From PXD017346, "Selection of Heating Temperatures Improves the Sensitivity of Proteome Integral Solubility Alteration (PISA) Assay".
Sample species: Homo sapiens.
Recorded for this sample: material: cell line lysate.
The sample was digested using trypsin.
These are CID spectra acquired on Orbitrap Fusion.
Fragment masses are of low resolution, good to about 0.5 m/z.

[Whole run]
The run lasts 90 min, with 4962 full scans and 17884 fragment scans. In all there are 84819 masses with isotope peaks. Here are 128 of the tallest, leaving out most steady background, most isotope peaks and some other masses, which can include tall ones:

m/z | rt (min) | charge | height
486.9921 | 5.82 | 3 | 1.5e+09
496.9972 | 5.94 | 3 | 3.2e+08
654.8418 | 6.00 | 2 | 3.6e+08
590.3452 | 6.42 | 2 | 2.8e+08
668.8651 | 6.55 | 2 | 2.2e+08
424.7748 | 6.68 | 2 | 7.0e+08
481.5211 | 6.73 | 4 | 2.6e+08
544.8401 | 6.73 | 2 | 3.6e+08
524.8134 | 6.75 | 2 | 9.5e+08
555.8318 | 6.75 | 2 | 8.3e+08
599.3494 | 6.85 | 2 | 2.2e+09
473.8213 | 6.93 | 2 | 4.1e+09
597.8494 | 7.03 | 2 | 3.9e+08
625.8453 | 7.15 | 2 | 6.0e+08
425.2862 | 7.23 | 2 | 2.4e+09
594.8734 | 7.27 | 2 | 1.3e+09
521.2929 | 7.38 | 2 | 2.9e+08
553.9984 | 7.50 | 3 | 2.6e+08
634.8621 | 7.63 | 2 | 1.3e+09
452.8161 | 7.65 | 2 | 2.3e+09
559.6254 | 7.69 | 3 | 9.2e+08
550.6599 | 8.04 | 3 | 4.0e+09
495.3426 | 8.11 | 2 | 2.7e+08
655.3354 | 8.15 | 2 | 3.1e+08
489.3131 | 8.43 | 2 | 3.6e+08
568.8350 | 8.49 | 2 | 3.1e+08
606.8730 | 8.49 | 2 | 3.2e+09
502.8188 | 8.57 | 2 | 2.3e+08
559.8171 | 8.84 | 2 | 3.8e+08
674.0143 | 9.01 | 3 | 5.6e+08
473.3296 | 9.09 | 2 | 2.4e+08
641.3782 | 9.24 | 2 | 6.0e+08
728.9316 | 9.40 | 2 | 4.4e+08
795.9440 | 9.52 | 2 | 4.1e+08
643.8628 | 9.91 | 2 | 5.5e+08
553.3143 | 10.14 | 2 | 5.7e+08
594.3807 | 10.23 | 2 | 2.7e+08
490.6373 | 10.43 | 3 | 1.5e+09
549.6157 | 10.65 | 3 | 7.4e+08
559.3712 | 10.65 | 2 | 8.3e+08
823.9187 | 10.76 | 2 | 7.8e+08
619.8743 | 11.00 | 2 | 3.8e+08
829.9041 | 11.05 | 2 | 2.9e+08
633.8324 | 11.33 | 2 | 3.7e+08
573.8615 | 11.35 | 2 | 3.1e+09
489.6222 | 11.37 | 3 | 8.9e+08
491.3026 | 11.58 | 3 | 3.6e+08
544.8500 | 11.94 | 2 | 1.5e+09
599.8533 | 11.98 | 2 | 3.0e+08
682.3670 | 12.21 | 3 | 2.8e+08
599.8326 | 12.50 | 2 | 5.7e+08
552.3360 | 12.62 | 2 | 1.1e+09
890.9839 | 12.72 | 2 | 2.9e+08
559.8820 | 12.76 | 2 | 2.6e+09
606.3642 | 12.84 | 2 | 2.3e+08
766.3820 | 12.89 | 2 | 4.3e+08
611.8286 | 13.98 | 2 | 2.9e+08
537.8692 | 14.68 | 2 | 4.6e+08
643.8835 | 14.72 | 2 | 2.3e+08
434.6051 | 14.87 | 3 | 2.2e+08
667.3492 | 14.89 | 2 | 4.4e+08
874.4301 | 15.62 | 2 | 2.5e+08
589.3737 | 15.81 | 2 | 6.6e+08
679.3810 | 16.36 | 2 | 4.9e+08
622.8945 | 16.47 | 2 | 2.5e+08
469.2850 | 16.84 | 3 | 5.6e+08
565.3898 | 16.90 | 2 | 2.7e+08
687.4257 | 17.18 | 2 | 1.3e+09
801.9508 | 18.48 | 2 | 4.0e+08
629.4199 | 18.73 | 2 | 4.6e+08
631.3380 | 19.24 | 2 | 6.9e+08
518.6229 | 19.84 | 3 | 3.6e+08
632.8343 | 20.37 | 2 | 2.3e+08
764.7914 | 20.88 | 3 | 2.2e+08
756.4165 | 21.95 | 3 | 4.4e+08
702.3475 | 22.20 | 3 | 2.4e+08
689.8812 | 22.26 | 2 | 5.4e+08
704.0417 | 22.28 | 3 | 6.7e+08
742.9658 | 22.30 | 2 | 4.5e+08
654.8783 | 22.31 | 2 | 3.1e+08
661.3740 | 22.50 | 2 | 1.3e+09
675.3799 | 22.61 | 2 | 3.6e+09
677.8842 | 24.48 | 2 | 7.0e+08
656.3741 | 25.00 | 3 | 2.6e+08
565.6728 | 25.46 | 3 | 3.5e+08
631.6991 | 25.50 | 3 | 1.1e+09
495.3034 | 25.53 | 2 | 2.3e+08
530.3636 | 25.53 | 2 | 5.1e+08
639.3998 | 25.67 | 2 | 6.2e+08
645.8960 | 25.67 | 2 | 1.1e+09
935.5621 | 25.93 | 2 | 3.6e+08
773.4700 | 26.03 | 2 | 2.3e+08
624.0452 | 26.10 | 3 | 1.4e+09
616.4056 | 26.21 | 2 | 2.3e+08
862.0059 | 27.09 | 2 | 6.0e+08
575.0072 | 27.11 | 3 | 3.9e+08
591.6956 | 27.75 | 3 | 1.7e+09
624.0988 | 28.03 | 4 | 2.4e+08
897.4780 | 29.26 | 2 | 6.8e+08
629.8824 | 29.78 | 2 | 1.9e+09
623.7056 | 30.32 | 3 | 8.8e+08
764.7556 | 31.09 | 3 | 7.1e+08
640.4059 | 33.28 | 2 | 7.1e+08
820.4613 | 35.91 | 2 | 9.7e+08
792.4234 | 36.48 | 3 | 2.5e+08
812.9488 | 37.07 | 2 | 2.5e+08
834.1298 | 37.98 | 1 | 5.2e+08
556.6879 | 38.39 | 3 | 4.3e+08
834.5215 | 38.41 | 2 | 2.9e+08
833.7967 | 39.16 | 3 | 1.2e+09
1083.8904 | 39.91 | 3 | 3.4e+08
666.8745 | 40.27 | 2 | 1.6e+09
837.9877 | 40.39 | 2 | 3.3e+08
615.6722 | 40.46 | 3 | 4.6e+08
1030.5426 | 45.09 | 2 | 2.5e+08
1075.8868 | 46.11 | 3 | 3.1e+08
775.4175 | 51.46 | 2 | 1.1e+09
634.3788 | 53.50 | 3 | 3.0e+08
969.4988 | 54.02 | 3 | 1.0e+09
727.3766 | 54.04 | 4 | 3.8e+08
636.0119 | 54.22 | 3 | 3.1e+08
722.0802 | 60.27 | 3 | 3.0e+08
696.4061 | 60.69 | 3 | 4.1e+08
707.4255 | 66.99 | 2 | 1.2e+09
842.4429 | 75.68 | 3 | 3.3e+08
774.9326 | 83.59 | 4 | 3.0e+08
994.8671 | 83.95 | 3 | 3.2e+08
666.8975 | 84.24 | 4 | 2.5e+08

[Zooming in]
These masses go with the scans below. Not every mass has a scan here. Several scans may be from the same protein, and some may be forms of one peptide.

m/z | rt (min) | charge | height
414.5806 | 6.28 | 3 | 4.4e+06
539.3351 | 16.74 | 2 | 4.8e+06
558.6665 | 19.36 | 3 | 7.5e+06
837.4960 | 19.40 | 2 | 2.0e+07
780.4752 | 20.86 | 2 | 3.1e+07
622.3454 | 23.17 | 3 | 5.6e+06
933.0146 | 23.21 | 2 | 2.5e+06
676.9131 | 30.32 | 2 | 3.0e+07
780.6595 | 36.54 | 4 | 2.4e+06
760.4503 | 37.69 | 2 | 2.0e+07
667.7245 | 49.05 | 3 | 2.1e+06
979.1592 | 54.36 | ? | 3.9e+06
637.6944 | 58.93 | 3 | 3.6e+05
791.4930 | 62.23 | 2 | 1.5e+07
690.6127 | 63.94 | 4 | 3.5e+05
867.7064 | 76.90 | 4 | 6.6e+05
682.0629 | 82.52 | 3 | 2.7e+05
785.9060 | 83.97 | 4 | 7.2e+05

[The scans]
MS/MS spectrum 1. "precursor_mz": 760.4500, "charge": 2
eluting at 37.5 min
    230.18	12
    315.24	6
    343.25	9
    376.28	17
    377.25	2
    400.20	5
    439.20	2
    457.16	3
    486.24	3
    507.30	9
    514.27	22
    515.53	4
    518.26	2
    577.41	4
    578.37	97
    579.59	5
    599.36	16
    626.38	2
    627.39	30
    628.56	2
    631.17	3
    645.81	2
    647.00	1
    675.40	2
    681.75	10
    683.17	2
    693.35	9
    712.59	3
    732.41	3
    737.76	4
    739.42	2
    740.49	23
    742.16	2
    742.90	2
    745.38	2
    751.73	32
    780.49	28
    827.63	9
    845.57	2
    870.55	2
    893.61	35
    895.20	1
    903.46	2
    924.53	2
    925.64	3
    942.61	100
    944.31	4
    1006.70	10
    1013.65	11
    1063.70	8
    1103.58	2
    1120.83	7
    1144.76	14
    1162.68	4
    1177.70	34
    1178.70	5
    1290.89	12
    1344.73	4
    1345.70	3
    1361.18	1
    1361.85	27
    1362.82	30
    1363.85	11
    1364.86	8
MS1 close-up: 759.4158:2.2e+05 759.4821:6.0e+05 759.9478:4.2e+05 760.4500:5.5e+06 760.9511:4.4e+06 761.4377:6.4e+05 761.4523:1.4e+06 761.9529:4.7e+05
Candidates:
  (tmt)-IGNIISDAMK(tmt), probability 99%
Matched peaks: 376.28 = y1, 507.30 = y2, 578.37 = y3, 693.35 = y4, 780.49 = y5, 893.61 = y6, 1006.70 = y7, 1177.70 = y9, 343.25 = b1, 400.20 = b2, 514.27 = b3, 627.39 = b4, 740.49 = b5, 827.63 = b6, 942.61 = b7, 1013.65 = b8, 1144.76 = b9, 924.53 = b7-H2O, 925.64 = b7-NH3, 315.24 = a1, 486.24 = a3, 599.36 = a4, 712.59 = a5, 751.73 = parent-H2O 2+, 377.25 = y1 iso1, 628.56 = b4 iso1, 1178.70 = y9 iso1

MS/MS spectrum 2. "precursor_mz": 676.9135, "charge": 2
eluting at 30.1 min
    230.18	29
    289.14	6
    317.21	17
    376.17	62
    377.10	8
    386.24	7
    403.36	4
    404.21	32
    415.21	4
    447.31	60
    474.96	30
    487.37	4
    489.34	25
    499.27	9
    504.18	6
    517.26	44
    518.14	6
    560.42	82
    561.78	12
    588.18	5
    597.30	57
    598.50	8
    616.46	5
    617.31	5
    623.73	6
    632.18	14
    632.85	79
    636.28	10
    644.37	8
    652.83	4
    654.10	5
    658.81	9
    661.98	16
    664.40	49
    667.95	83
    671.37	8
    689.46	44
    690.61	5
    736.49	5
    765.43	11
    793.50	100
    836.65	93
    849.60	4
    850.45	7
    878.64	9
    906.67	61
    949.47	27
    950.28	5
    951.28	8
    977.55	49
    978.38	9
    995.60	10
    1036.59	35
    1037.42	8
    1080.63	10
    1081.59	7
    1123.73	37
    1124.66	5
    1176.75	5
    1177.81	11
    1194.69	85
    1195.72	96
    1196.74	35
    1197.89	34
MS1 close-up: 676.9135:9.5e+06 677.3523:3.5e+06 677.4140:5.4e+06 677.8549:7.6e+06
Candidates:
  (tmt)-SSLFELAK(tmt), probability 99%
Matched peaks: 447.31 = y2, 560.42 = y3, 689.46 = y4, 836.65 = y5, 1036.59 = y7, 317.21 = b1, 404.21 = b2, 517.26 = b3, 664.40 = b4, 793.50 = b5, 977.55 = b7, 671.37 = y4-H2O, 386.24 = b2-H2O, 499.27 = b3-H2O, 289.14 = a1, 489.34 = a3, 765.43 = a5, 376.17 = a2 or y1, 949.47 = y6 or a7, 667.95 = parent-H2O 2+, 518.14 = b3 iso1, 690.61 = y4 iso1, 978.38 = b7 iso1, 1037.42 = y7 iso1

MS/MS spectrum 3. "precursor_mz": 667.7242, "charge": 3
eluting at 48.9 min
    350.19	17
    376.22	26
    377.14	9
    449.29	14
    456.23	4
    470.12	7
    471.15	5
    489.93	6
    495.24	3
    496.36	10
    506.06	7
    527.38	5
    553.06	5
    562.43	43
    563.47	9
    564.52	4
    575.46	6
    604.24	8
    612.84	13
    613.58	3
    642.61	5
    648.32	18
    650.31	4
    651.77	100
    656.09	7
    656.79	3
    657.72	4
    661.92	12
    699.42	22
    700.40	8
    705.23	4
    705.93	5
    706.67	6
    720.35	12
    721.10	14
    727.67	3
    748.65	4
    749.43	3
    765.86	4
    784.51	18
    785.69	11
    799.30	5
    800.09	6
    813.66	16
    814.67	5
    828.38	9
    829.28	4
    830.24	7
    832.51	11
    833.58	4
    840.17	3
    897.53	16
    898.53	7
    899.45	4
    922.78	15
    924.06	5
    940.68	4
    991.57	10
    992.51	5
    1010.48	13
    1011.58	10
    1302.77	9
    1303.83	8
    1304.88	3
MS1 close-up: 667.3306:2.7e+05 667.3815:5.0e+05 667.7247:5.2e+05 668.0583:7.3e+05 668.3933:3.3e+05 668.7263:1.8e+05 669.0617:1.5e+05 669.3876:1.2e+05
Candidates:
  (tmt)-LIAEQLLYEHWK(tmt), probability 99%
Matched peaks: 376.22 = y1, 562.43 = y2, 699.42 = y3, 350.19 = y3 2+, 828.38 = y4, 991.57 = y5, 496.36 = y5 2+, 553.06 = y6 2+, 456.23 = b2, 527.38 = b3, 784.51 = b5, 897.53 = b6, 1302.77 = b9, 651.77 = b9 2+, 720.35 = b10 2+, 813.66 = b11 2+, 449.29 = b6 2+ or y8 3+, 661.92 = parent-H2O 3+, 377.14 = y1 iso1, 563.47 = y2 iso1, 700.40 = y3 iso1, 785.69 = b5 iso1, 829.28 = y4 iso1, 898.53 = b6 iso1, 992.51 = y5 iso1, 1303.83 = b9 iso1

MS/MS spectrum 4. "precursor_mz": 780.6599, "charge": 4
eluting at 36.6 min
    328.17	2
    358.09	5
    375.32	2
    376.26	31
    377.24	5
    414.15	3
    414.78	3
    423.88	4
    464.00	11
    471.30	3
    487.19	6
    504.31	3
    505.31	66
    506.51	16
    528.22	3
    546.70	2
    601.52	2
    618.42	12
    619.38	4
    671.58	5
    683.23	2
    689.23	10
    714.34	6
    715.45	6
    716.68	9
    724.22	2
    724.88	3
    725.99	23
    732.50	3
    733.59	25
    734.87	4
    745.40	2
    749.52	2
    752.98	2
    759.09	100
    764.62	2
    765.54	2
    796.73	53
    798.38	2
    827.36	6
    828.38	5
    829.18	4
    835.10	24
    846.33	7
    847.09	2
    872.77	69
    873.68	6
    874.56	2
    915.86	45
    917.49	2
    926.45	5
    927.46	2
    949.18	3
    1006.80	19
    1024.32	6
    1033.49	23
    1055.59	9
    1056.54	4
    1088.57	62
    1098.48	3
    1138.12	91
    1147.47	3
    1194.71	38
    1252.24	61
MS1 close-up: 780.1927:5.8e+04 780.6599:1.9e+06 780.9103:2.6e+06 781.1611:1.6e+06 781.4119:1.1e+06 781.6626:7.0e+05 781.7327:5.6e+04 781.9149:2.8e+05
Candidates:
  (tmt)-QENILVEPDTDEQRDYVIDLEK(tmt), probability 99%
Matched peaks: 376.26 = y1, 505.31 = y2, 618.42 = y3, 423.88 = y5 2+, 1033.49 = y15 2+, 689.23 = y15 3+, 487.19 = b2, 714.34 = b4, 827.36 = b5, 926.45 = b6, 464.00 = b6 2+, 1055.59 = b7, 949.18 = b14 2+, 1006.80 = b15 2+, 733.59 = b11-H2O 2+ or y4, 377.24 = y1 iso1, 619.38 = y3 iso1, 927.46 = b6 iso1, 1056.54 = b7 iso1

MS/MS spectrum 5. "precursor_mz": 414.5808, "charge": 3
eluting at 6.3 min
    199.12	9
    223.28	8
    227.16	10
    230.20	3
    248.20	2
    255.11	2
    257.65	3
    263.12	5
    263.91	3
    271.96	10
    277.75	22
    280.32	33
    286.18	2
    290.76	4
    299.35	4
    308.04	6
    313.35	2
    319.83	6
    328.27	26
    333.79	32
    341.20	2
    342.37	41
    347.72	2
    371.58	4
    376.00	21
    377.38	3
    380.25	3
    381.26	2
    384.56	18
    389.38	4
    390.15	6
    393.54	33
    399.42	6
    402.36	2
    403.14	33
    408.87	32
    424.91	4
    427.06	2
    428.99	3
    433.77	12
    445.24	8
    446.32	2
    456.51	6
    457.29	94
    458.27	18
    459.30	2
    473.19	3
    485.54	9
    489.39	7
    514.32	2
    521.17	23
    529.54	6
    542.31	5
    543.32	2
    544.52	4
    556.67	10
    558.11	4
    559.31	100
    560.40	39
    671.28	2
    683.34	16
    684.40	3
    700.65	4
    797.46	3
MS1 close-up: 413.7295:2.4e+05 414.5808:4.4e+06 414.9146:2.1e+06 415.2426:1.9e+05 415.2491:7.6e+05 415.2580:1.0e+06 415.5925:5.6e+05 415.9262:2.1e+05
Candidates:
  (tmt)-INPENS(-h2o)K(tmt), probability 90%
Matched peaks: 445.24 = y2, 223.28 = y2 2+, 559.31 = y3, 280.32 = y3 2+, 393.54 = y5 2+, 457.29 = b2, 277.75 = b3 2+, 683.34 = b4, 342.37 = b4 2+, 797.46 = b5, 433.77 = b6 2+, 542.31 = y3-NH3, 408.87 = parent-H2O 3+, 446.32 = y2 iso1, 458.27 = b2 iso1, 543.32 = y3-NH3 iso1, 560.40 = y3 iso1, 684.40 = b4 iso1

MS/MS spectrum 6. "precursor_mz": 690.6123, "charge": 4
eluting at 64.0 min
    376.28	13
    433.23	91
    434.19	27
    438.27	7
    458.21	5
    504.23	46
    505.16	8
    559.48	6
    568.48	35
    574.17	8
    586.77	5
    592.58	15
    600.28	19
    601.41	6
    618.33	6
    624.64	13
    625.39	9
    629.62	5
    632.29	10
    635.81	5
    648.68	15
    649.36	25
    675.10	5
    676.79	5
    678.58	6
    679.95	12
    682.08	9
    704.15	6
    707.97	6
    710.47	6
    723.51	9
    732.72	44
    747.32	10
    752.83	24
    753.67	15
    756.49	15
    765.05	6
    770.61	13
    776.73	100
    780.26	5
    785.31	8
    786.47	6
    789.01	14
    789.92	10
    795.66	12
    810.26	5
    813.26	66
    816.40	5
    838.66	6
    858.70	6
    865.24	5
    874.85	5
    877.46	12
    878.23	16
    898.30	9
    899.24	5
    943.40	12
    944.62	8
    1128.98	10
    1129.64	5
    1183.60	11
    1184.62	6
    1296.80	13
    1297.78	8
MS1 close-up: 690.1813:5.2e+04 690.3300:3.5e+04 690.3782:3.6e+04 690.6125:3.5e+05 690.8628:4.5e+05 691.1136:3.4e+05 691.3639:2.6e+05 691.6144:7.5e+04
Candidates:
  VQQMIGQIDGLISQLEMDQQAGK(tmt), probability 99%
Matched peaks: 376.28 = y1, 433.23 = y2, 504.23 = y3, 632.29 = y4, 438.27 = y6 2+, 568.48 = y8 2+, 732.72 = y11 2+, 789.01 = y12 2+, 600.28 = b5, 785.31 = b7, 1183.60 = b11, 592.58 = b11 2+, 1296.80 = b12, 648.68 = b12 2+, 756.49 = b14 2+, 813.26 = b15 2+, 877.46 = b16 2+, 943.40 = b17 2+, 1128.98 = b20 2+, 723.51 = y11-H2O 2+, 747.32 = b14-H2O 2+, 434.19 = y2 iso1, 505.16 = y3 iso1, 601.41 = b5 iso1, 1184.62 = b11 iso1, 1297.78 = b12 iso1

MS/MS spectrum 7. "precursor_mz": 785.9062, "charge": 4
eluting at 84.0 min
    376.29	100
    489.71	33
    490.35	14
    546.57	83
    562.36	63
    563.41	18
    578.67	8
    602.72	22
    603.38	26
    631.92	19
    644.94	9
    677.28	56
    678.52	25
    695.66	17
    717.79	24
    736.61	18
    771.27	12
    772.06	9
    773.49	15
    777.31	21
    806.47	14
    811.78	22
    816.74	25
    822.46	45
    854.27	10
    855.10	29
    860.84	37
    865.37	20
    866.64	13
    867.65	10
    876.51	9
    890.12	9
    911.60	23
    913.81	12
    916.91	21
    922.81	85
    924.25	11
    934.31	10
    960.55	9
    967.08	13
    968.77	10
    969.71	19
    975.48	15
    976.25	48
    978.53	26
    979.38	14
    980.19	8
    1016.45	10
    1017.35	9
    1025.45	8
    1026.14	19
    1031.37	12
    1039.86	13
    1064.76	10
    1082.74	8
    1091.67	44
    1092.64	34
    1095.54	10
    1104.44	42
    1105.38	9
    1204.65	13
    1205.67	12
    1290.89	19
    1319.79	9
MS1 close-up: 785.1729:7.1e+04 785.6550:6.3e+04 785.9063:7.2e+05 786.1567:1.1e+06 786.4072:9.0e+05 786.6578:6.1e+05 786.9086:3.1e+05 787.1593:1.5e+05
Candidates:
  (tmt)-VIFFELILDNMGEQAQEQEDWK(tmt), probability 99%
Matched peaks: 376.29 = y1, 562.36 = y2, 677.28 = y3, 806.47 = y4, 934.31 = y5, 631.92 = y8 2+, 854.27 = y12 2+, 911.60 = y13 2+, 968.77 = y14 2+, 1025.45 = y15 2+, 978.53 = b6, 1091.67 = b7, 1204.65 = b8, 1319.79 = b9, 975.48 = b15 2+, 1039.86 = b16 2+, 1104.44 = b17 2+, 563.41 = y2 iso1, 979.38 = b6 iso1, 1092.64 = b7 iso1, 1205.67 = b8 iso1

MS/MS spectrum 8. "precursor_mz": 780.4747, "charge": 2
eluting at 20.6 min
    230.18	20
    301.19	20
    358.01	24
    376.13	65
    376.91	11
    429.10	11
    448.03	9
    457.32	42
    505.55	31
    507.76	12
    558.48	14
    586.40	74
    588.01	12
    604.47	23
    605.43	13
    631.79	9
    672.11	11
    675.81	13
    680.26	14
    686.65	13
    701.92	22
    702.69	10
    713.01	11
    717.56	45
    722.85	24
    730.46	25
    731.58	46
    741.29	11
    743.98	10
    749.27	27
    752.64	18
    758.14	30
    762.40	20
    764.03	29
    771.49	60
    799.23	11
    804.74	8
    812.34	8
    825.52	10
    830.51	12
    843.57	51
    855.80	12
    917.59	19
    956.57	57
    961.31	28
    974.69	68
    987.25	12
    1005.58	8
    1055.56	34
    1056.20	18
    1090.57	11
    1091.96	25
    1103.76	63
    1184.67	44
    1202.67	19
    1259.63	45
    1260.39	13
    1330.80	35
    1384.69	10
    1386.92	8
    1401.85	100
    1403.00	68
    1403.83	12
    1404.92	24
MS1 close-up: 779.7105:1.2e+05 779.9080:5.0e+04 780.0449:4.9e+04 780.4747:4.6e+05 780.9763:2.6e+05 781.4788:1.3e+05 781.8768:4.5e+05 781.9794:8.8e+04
Candidates:
  (tmt)-AGVEGSLIVEK(tmt), probability 99%
Matched peaks: 376.13 = y1, 505.55 = y2, 604.47 = y3, 717.56 = y4, 830.51 = y5, 917.59 = y6, 974.69 = y7, 1103.76 = y8, 1202.67 = y9, 1259.63 = y10, 301.19 = b1, 457.32 = b3, 586.40 = b4, 730.46 = b6, 843.57 = b7, 956.57 = b8, 1055.56 = b9, 1184.67 = b10, 825.52 = b7-H2O, 558.48 = a4, 771.49 = parent-H2O 2+

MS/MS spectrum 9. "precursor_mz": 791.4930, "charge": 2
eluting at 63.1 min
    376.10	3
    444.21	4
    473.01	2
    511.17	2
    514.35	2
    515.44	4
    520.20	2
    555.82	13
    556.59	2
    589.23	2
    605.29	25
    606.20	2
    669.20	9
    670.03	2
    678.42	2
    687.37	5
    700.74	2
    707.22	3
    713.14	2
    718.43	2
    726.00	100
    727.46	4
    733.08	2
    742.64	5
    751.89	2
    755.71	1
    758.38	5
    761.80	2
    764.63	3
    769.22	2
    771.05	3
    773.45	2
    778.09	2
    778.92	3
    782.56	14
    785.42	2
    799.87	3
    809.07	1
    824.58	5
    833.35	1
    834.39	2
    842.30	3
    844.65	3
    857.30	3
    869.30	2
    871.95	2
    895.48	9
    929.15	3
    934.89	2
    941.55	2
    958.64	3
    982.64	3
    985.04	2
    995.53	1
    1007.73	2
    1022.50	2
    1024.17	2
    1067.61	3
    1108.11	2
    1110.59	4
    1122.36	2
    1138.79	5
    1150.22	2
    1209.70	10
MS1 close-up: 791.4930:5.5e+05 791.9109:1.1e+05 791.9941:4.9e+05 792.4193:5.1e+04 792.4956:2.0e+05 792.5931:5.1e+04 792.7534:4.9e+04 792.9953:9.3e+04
Candidates:
  (tmt)-TIAPLVASGAVQLI, probability 99%
Matched peaks: 687.37 = y7, 758.38 = y8, 1067.61 = y11, 1138.79 = y12, 444.21 = b2, 515.44 = b3, 824.58 = b6, 895.48 = b7, 982.64 = b8, 1110.59 = b10, 1209.70 = b11, 669.20 = y7-H2O, 782.56 = parent-H2O 2+, 670.03 = y7-H2O iso1

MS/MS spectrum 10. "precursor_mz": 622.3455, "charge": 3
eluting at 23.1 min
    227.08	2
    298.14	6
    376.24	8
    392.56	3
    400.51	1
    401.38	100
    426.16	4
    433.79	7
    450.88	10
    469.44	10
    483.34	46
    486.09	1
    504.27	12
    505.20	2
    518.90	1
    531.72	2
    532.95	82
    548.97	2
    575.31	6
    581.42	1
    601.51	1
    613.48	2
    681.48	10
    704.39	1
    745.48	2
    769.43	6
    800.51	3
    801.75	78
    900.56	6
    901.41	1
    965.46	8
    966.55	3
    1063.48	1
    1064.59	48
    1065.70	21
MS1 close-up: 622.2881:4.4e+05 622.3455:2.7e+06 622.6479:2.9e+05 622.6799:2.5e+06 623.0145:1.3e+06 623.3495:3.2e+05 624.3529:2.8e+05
Candidates:
  (tmt)-DFYNPVVPEAQK(tmt), probability 99%
Matched peaks: 376.24 = y1, 504.27 = y2, 575.31 = y3, 704.39 = y4, 401.38 = y5 2+, 900.56 = y6, 450.88 = y6 2+, 769.43 = b4, 433.79 = b5 2+, 965.46 = b6, 483.34 = b6 2+, 1064.59 = b7, 532.95 = b7 2+, 681.48 = b10 2+, 505.20 = y2 iso1, 901.41 = y6 iso1, 966.55 = b6 iso1, 1065.70 = b7 iso1

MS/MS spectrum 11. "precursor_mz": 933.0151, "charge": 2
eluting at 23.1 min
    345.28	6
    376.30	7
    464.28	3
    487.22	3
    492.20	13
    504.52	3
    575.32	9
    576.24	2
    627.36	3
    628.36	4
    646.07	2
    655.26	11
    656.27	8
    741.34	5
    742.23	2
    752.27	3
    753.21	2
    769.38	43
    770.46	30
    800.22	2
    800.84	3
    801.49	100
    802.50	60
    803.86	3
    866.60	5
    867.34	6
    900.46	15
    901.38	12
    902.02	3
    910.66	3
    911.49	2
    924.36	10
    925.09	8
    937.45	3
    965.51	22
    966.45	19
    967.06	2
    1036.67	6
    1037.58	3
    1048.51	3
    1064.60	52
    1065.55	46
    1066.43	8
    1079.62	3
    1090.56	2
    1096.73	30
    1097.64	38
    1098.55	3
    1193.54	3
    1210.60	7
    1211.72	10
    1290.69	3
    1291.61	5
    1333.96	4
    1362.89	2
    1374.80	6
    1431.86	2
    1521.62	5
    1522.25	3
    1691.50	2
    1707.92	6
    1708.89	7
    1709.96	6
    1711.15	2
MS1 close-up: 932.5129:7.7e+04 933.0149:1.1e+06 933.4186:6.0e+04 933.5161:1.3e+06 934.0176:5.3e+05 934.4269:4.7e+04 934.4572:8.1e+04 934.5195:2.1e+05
Same neutral mass as scan 10, in a different charge state and at about the same time. The peaks in common include that scan's b4, b6, b7, y1, y2, y3 and y6.
Candidates:
  (tmt)-DFYNPVVPEAQK(tmt), probability 99%
Matched peaks: 376.30 = y1, 504.52 = y2, 575.32 = y3, 801.49 = y5, 900.46 = y6, 1096.73 = y8, 1210.60 = y9, 345.28 = b1, 492.20 = b2, 655.26 = b3, 769.38 = b4, 866.60 = b5, 965.51 = b6, 1064.60 = b7, 1290.69 = b9, 487.22 = y2-NH3, 1079.62 = y8-NH3, 1193.54 = y9-NH3, 752.27 = b4-NH3, 464.28 = a2, 627.36 = a3, 741.34 = a4, 937.45 = a6, 924.36 = parent-H2O 2+, 576.24 = y3 iso1, 753.21 = b4-NH3 iso1, 802.50 = y5 iso1

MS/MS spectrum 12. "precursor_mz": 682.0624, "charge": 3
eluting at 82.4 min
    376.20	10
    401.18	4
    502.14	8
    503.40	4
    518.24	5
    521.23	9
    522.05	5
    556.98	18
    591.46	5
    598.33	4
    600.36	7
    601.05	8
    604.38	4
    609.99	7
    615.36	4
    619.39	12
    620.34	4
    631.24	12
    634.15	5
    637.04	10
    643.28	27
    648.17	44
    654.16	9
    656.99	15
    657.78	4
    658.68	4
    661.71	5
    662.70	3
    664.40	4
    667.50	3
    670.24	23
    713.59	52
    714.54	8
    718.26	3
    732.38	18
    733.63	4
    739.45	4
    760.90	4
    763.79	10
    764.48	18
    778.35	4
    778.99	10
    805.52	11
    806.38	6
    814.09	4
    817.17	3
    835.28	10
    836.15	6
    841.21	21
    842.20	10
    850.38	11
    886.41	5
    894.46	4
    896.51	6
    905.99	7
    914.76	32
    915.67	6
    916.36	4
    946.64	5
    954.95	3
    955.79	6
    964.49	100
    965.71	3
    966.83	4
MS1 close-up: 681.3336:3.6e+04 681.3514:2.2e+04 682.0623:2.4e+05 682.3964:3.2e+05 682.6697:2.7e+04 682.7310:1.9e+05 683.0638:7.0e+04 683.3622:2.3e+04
Candidates:
  (tmt)-TALLDAAGVASLLTTAEVV, probability 60%
  something else, probability 40%
Matched peaks: 518.24 = y5, 619.39 = y6, 732.38 = y7, 521.23 = b9 2+, 556.98 = b10 2+, 656.99 = b12 2+, 713.59 = b13 2+, 763.79 = b14 2+, 850.38 = b16 2+, 914.76 = b17 2+, 964.49 = b18 2+, 648.17 = b12-H2O 2+, 805.52 = b15-H2O 2+, 841.21 = b16-H2O 2+, 620.34 = y6 iso1

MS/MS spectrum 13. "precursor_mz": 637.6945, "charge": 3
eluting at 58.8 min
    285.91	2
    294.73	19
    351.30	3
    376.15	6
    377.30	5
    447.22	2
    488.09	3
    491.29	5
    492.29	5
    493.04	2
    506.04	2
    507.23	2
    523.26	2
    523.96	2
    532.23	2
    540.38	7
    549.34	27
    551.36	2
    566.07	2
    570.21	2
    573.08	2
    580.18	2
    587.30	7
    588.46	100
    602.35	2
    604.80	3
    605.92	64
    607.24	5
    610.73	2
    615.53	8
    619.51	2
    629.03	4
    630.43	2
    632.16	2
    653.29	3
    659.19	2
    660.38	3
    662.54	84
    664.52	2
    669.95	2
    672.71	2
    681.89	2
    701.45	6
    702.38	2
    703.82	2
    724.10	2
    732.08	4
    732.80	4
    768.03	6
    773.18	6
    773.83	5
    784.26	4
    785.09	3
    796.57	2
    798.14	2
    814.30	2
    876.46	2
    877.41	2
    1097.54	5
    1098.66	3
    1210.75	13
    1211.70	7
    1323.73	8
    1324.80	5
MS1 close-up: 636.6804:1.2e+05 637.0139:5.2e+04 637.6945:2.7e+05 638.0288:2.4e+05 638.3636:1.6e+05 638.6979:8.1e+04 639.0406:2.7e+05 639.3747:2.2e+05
Candidates:
  DPPDPYVSLLLLPDK(tmt), probability 90%
Matched peaks: 376.15 = y1, 491.29 = y2, 588.46 = y3, 294.73 = y3 2+, 701.45 = y4, 351.30 = y4 2+, 784.26 = b7, 1097.54 = b10, 549.34 = b10 2+, 1210.75 = b11, 605.92 = b11 2+, 1323.73 = b12, 662.54 = b12 2+, 540.38 = b10-H2O 2+, 702.38 = y4 iso1, 1098.66 = b10 iso1, 1211.70 = b11 iso1, 1324.80 = b12 iso1

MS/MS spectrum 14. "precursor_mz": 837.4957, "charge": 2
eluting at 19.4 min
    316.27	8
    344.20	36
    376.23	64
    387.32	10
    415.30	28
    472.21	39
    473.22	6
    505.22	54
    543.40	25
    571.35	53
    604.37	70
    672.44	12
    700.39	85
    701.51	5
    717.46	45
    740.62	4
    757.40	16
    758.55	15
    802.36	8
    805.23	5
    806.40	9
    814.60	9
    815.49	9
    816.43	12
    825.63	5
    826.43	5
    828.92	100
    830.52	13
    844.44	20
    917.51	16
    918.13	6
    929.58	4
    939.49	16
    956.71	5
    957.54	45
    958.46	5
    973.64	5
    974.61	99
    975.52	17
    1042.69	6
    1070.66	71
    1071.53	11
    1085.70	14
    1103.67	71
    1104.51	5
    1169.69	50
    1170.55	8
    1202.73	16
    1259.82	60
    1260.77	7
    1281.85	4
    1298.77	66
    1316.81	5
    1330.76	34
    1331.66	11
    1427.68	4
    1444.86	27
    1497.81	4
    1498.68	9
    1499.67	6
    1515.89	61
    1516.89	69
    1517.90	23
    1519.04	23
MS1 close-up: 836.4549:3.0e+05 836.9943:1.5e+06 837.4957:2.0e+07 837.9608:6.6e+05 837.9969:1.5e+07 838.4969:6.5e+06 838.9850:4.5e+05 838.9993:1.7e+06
Relative to scan 8, the neutral mass is about 114.04 Da heavier. Recurring here: scan 8's y3, y4, y5, y6, y7, y8, y9 and y10. Moved by the same mass: that scan's b1 to 415.30 (b2 here), b3 to 571.35 (b4 here), b4 to 700.39 (b5 here), b6 to 844.44 (b7 here), b7 to 957.54 (b8 here).
Candidates:
  (tmt)-NAGVEGSLIVEK(tmt), probability 99%
Matched peaks: 376.23 = y1, 505.22 = y2, 604.37 = y3, 717.46 = y4, 830.52 = y5, 917.51 = y6, 974.61 = y7, 1103.67 = y8, 1202.73 = y9, 1259.82 = y10, 1330.76 = y11, 344.20 = b1, 415.30 = b2, 472.21 = b3, 571.35 = b4, 700.39 = b5, 757.40 = b6, 844.44 = b7, 957.54 = b8, 1070.66 = b9, 1169.69 = b10, 1298.77 = b11, 956.71 = y7-H2O, 1085.70 = y8-H2O, 826.43 = b7-H2O, 939.49 = b8-H2O, 316.27 = a1, 387.32 = a2, 543.40 = a4, 672.44 = a5, 816.43 = a7, 929.58 = a8, 1042.69 = a9, 828.92 = parent-H2O 2+, 473.22 = b3 iso1, 701.51 = b5 iso1, 958.46 = b8 iso1, 975.52 = y7 iso1, 1071.53 = b9 iso1, 1104.51 = y8 iso1, 1170.55 = b10 iso1, 1260.77 = y10 iso1, 1331.66 = y11 iso1

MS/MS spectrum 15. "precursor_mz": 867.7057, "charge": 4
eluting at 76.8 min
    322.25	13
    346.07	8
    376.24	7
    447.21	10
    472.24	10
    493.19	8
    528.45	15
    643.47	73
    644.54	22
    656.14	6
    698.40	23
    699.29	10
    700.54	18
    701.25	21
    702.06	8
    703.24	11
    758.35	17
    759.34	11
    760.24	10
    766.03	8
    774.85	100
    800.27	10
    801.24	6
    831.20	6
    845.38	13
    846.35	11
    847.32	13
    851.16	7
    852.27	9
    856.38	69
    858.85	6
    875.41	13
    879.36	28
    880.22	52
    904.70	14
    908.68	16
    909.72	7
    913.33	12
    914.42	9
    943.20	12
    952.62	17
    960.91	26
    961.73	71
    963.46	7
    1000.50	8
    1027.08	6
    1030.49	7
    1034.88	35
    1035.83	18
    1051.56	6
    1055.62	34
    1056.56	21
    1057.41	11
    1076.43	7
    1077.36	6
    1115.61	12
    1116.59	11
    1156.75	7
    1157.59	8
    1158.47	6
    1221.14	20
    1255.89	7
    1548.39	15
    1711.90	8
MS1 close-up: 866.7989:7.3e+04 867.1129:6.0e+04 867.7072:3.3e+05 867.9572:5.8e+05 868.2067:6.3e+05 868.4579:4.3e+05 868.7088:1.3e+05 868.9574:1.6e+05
Candidates:
  (tmt)-ELPEPLFTDEFYPNFAEGIALSDPVAK(tmt), probability 99%
Matched peaks: 376.24 = y1, 447.21 = y2, 643.47 = y4, 322.25 = y4 2+, 758.35 = y5, 845.38 = y6, 700.54 = y12 2+, 831.20 = y14 2+, 879.36 = y15 2+, 960.91 = y16 2+, 472.24 = b2, 698.40 = b4, 908.68 = b6, 1055.62 = b7, 774.85 = b11 2+, 856.38 = b12 2+, 904.70 = b13 2+, 961.73 = b14 2+, 1255.89 = b20 2+, 528.45 = y3-H2O or b7 2+, 1034.88 = y17 2+ or b15 2+, 644.54 = y4 iso1, 699.29 = b4 iso1, 909.72 = b6 iso1, 1056.56 = b7 iso1

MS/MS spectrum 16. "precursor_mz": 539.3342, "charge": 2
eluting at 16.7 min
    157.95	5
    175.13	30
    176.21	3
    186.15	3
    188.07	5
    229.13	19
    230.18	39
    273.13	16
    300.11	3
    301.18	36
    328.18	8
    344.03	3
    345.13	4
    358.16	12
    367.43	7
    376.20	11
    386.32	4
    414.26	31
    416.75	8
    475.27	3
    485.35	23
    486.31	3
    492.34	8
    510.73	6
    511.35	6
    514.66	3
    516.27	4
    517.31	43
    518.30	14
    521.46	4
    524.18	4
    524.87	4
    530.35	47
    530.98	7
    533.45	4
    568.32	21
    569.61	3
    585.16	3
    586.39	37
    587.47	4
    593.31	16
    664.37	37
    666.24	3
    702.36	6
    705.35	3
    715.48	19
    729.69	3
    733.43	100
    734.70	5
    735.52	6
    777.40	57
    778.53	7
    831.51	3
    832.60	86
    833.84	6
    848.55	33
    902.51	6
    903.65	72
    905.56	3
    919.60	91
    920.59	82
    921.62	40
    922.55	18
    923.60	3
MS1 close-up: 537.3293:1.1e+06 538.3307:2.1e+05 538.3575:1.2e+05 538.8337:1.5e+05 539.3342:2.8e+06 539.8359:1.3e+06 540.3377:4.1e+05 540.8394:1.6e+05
Candidates:
  (tmt)-ALATFVAR, probability 99%
Matched peaks: 175.13 = y1, 345.13 = y3, 492.34 = y4, 593.31 = y5, 664.37 = y6, 777.40 = y7, 301.18 = b1, 414.26 = b2, 485.35 = b3, 586.39 = b4, 733.43 = b5, 832.60 = b6, 903.65 = b7, 229.13 = y2-NH3, 328.18 = y3-NH3, 475.27 = y4-NH3, 568.32 = b4-H2O, 715.48 = b5-H2O, 273.13 = a1, 386.32 = a2, 530.35 = parent-H2O 2+, 486.31 = b3 iso1, 587.47 = b4 iso1, 778.53 = y7 iso1

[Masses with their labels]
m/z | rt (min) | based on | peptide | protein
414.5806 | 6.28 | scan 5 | (tmt)-INPENS(-h2o)K(tmt) | NUDC
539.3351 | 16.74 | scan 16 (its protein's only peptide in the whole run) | (tmt)-ALATFVAR | ACOT11 (rests on one peptide)
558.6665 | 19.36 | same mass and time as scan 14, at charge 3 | (tmt)-NAGVEGSLIVEK(tmt) | HSPD1
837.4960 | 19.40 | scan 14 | (tmt)-NAGVEGSLIVEK(tmt) | HSPD1
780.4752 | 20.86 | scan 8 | (tmt)-AGVEGSLIVEK(tmt) | HSPD1
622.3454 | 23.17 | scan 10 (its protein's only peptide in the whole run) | (tmt)-DFYNPVVPEAQK(tmt) | CLDN3 (rests on one peptide)
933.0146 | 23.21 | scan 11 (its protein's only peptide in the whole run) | (tmt)-DFYNPVVPEAQK(tmt) | CLDN3 (rests on one peptide)
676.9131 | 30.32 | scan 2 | (tmt)-SSLFELAK(tmt) | SLC38A1
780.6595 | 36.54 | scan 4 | (tmt)-QENILVEPDTDEQRDYVIDLEK(tmt) | GINS4
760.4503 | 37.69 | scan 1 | (tmt)-IGNIISDAMK(tmt) | HSPD1
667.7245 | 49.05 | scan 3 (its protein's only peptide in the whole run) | (tmt)-LIAEQLLYEHWK(tmt) | TCHP (rests on one peptide)
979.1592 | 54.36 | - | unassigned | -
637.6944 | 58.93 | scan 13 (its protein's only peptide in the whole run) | DPPDPYVSLLLLPDK(tmt) | ESYT1 (rests on one peptide)
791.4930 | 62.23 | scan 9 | (tmt)-TIAPLVASGAVQLI | GINS4
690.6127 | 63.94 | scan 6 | VQQMIGQIDGLISQLEMDQQAGK(tmt) | LETM1
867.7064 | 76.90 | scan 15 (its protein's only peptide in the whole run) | (tmt)-ELPEPLFTDEFYPNFAEGIALSDPVAK(tmt) | BCR (rests on one peptide)
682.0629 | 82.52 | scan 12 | (tmt)-TALLDAAGVASLLTTAEVV (uncertain) | HSPD1, if the peptide is right
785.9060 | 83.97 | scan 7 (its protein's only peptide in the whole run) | (tmt)-VIFFELILDNMGEQAQEQEDWK(tmt) | TMED5 (rests on one peptide)

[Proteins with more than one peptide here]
- Scans 1, 8 and 14: 3 peptides of 60 kDa heat shock protein, mitochondrial (HSPD1, P10809). These scans cover residues 182-191 and 482-493 of its 573 residues. Scan 12 may belong here too.
- Scans 4 and 9: 2 peptides of DNA replication complex GINS protein SLD5 (GINS4, Q9BRT9). These scans cover residues 179-200 and 210-223 of its 223 residues.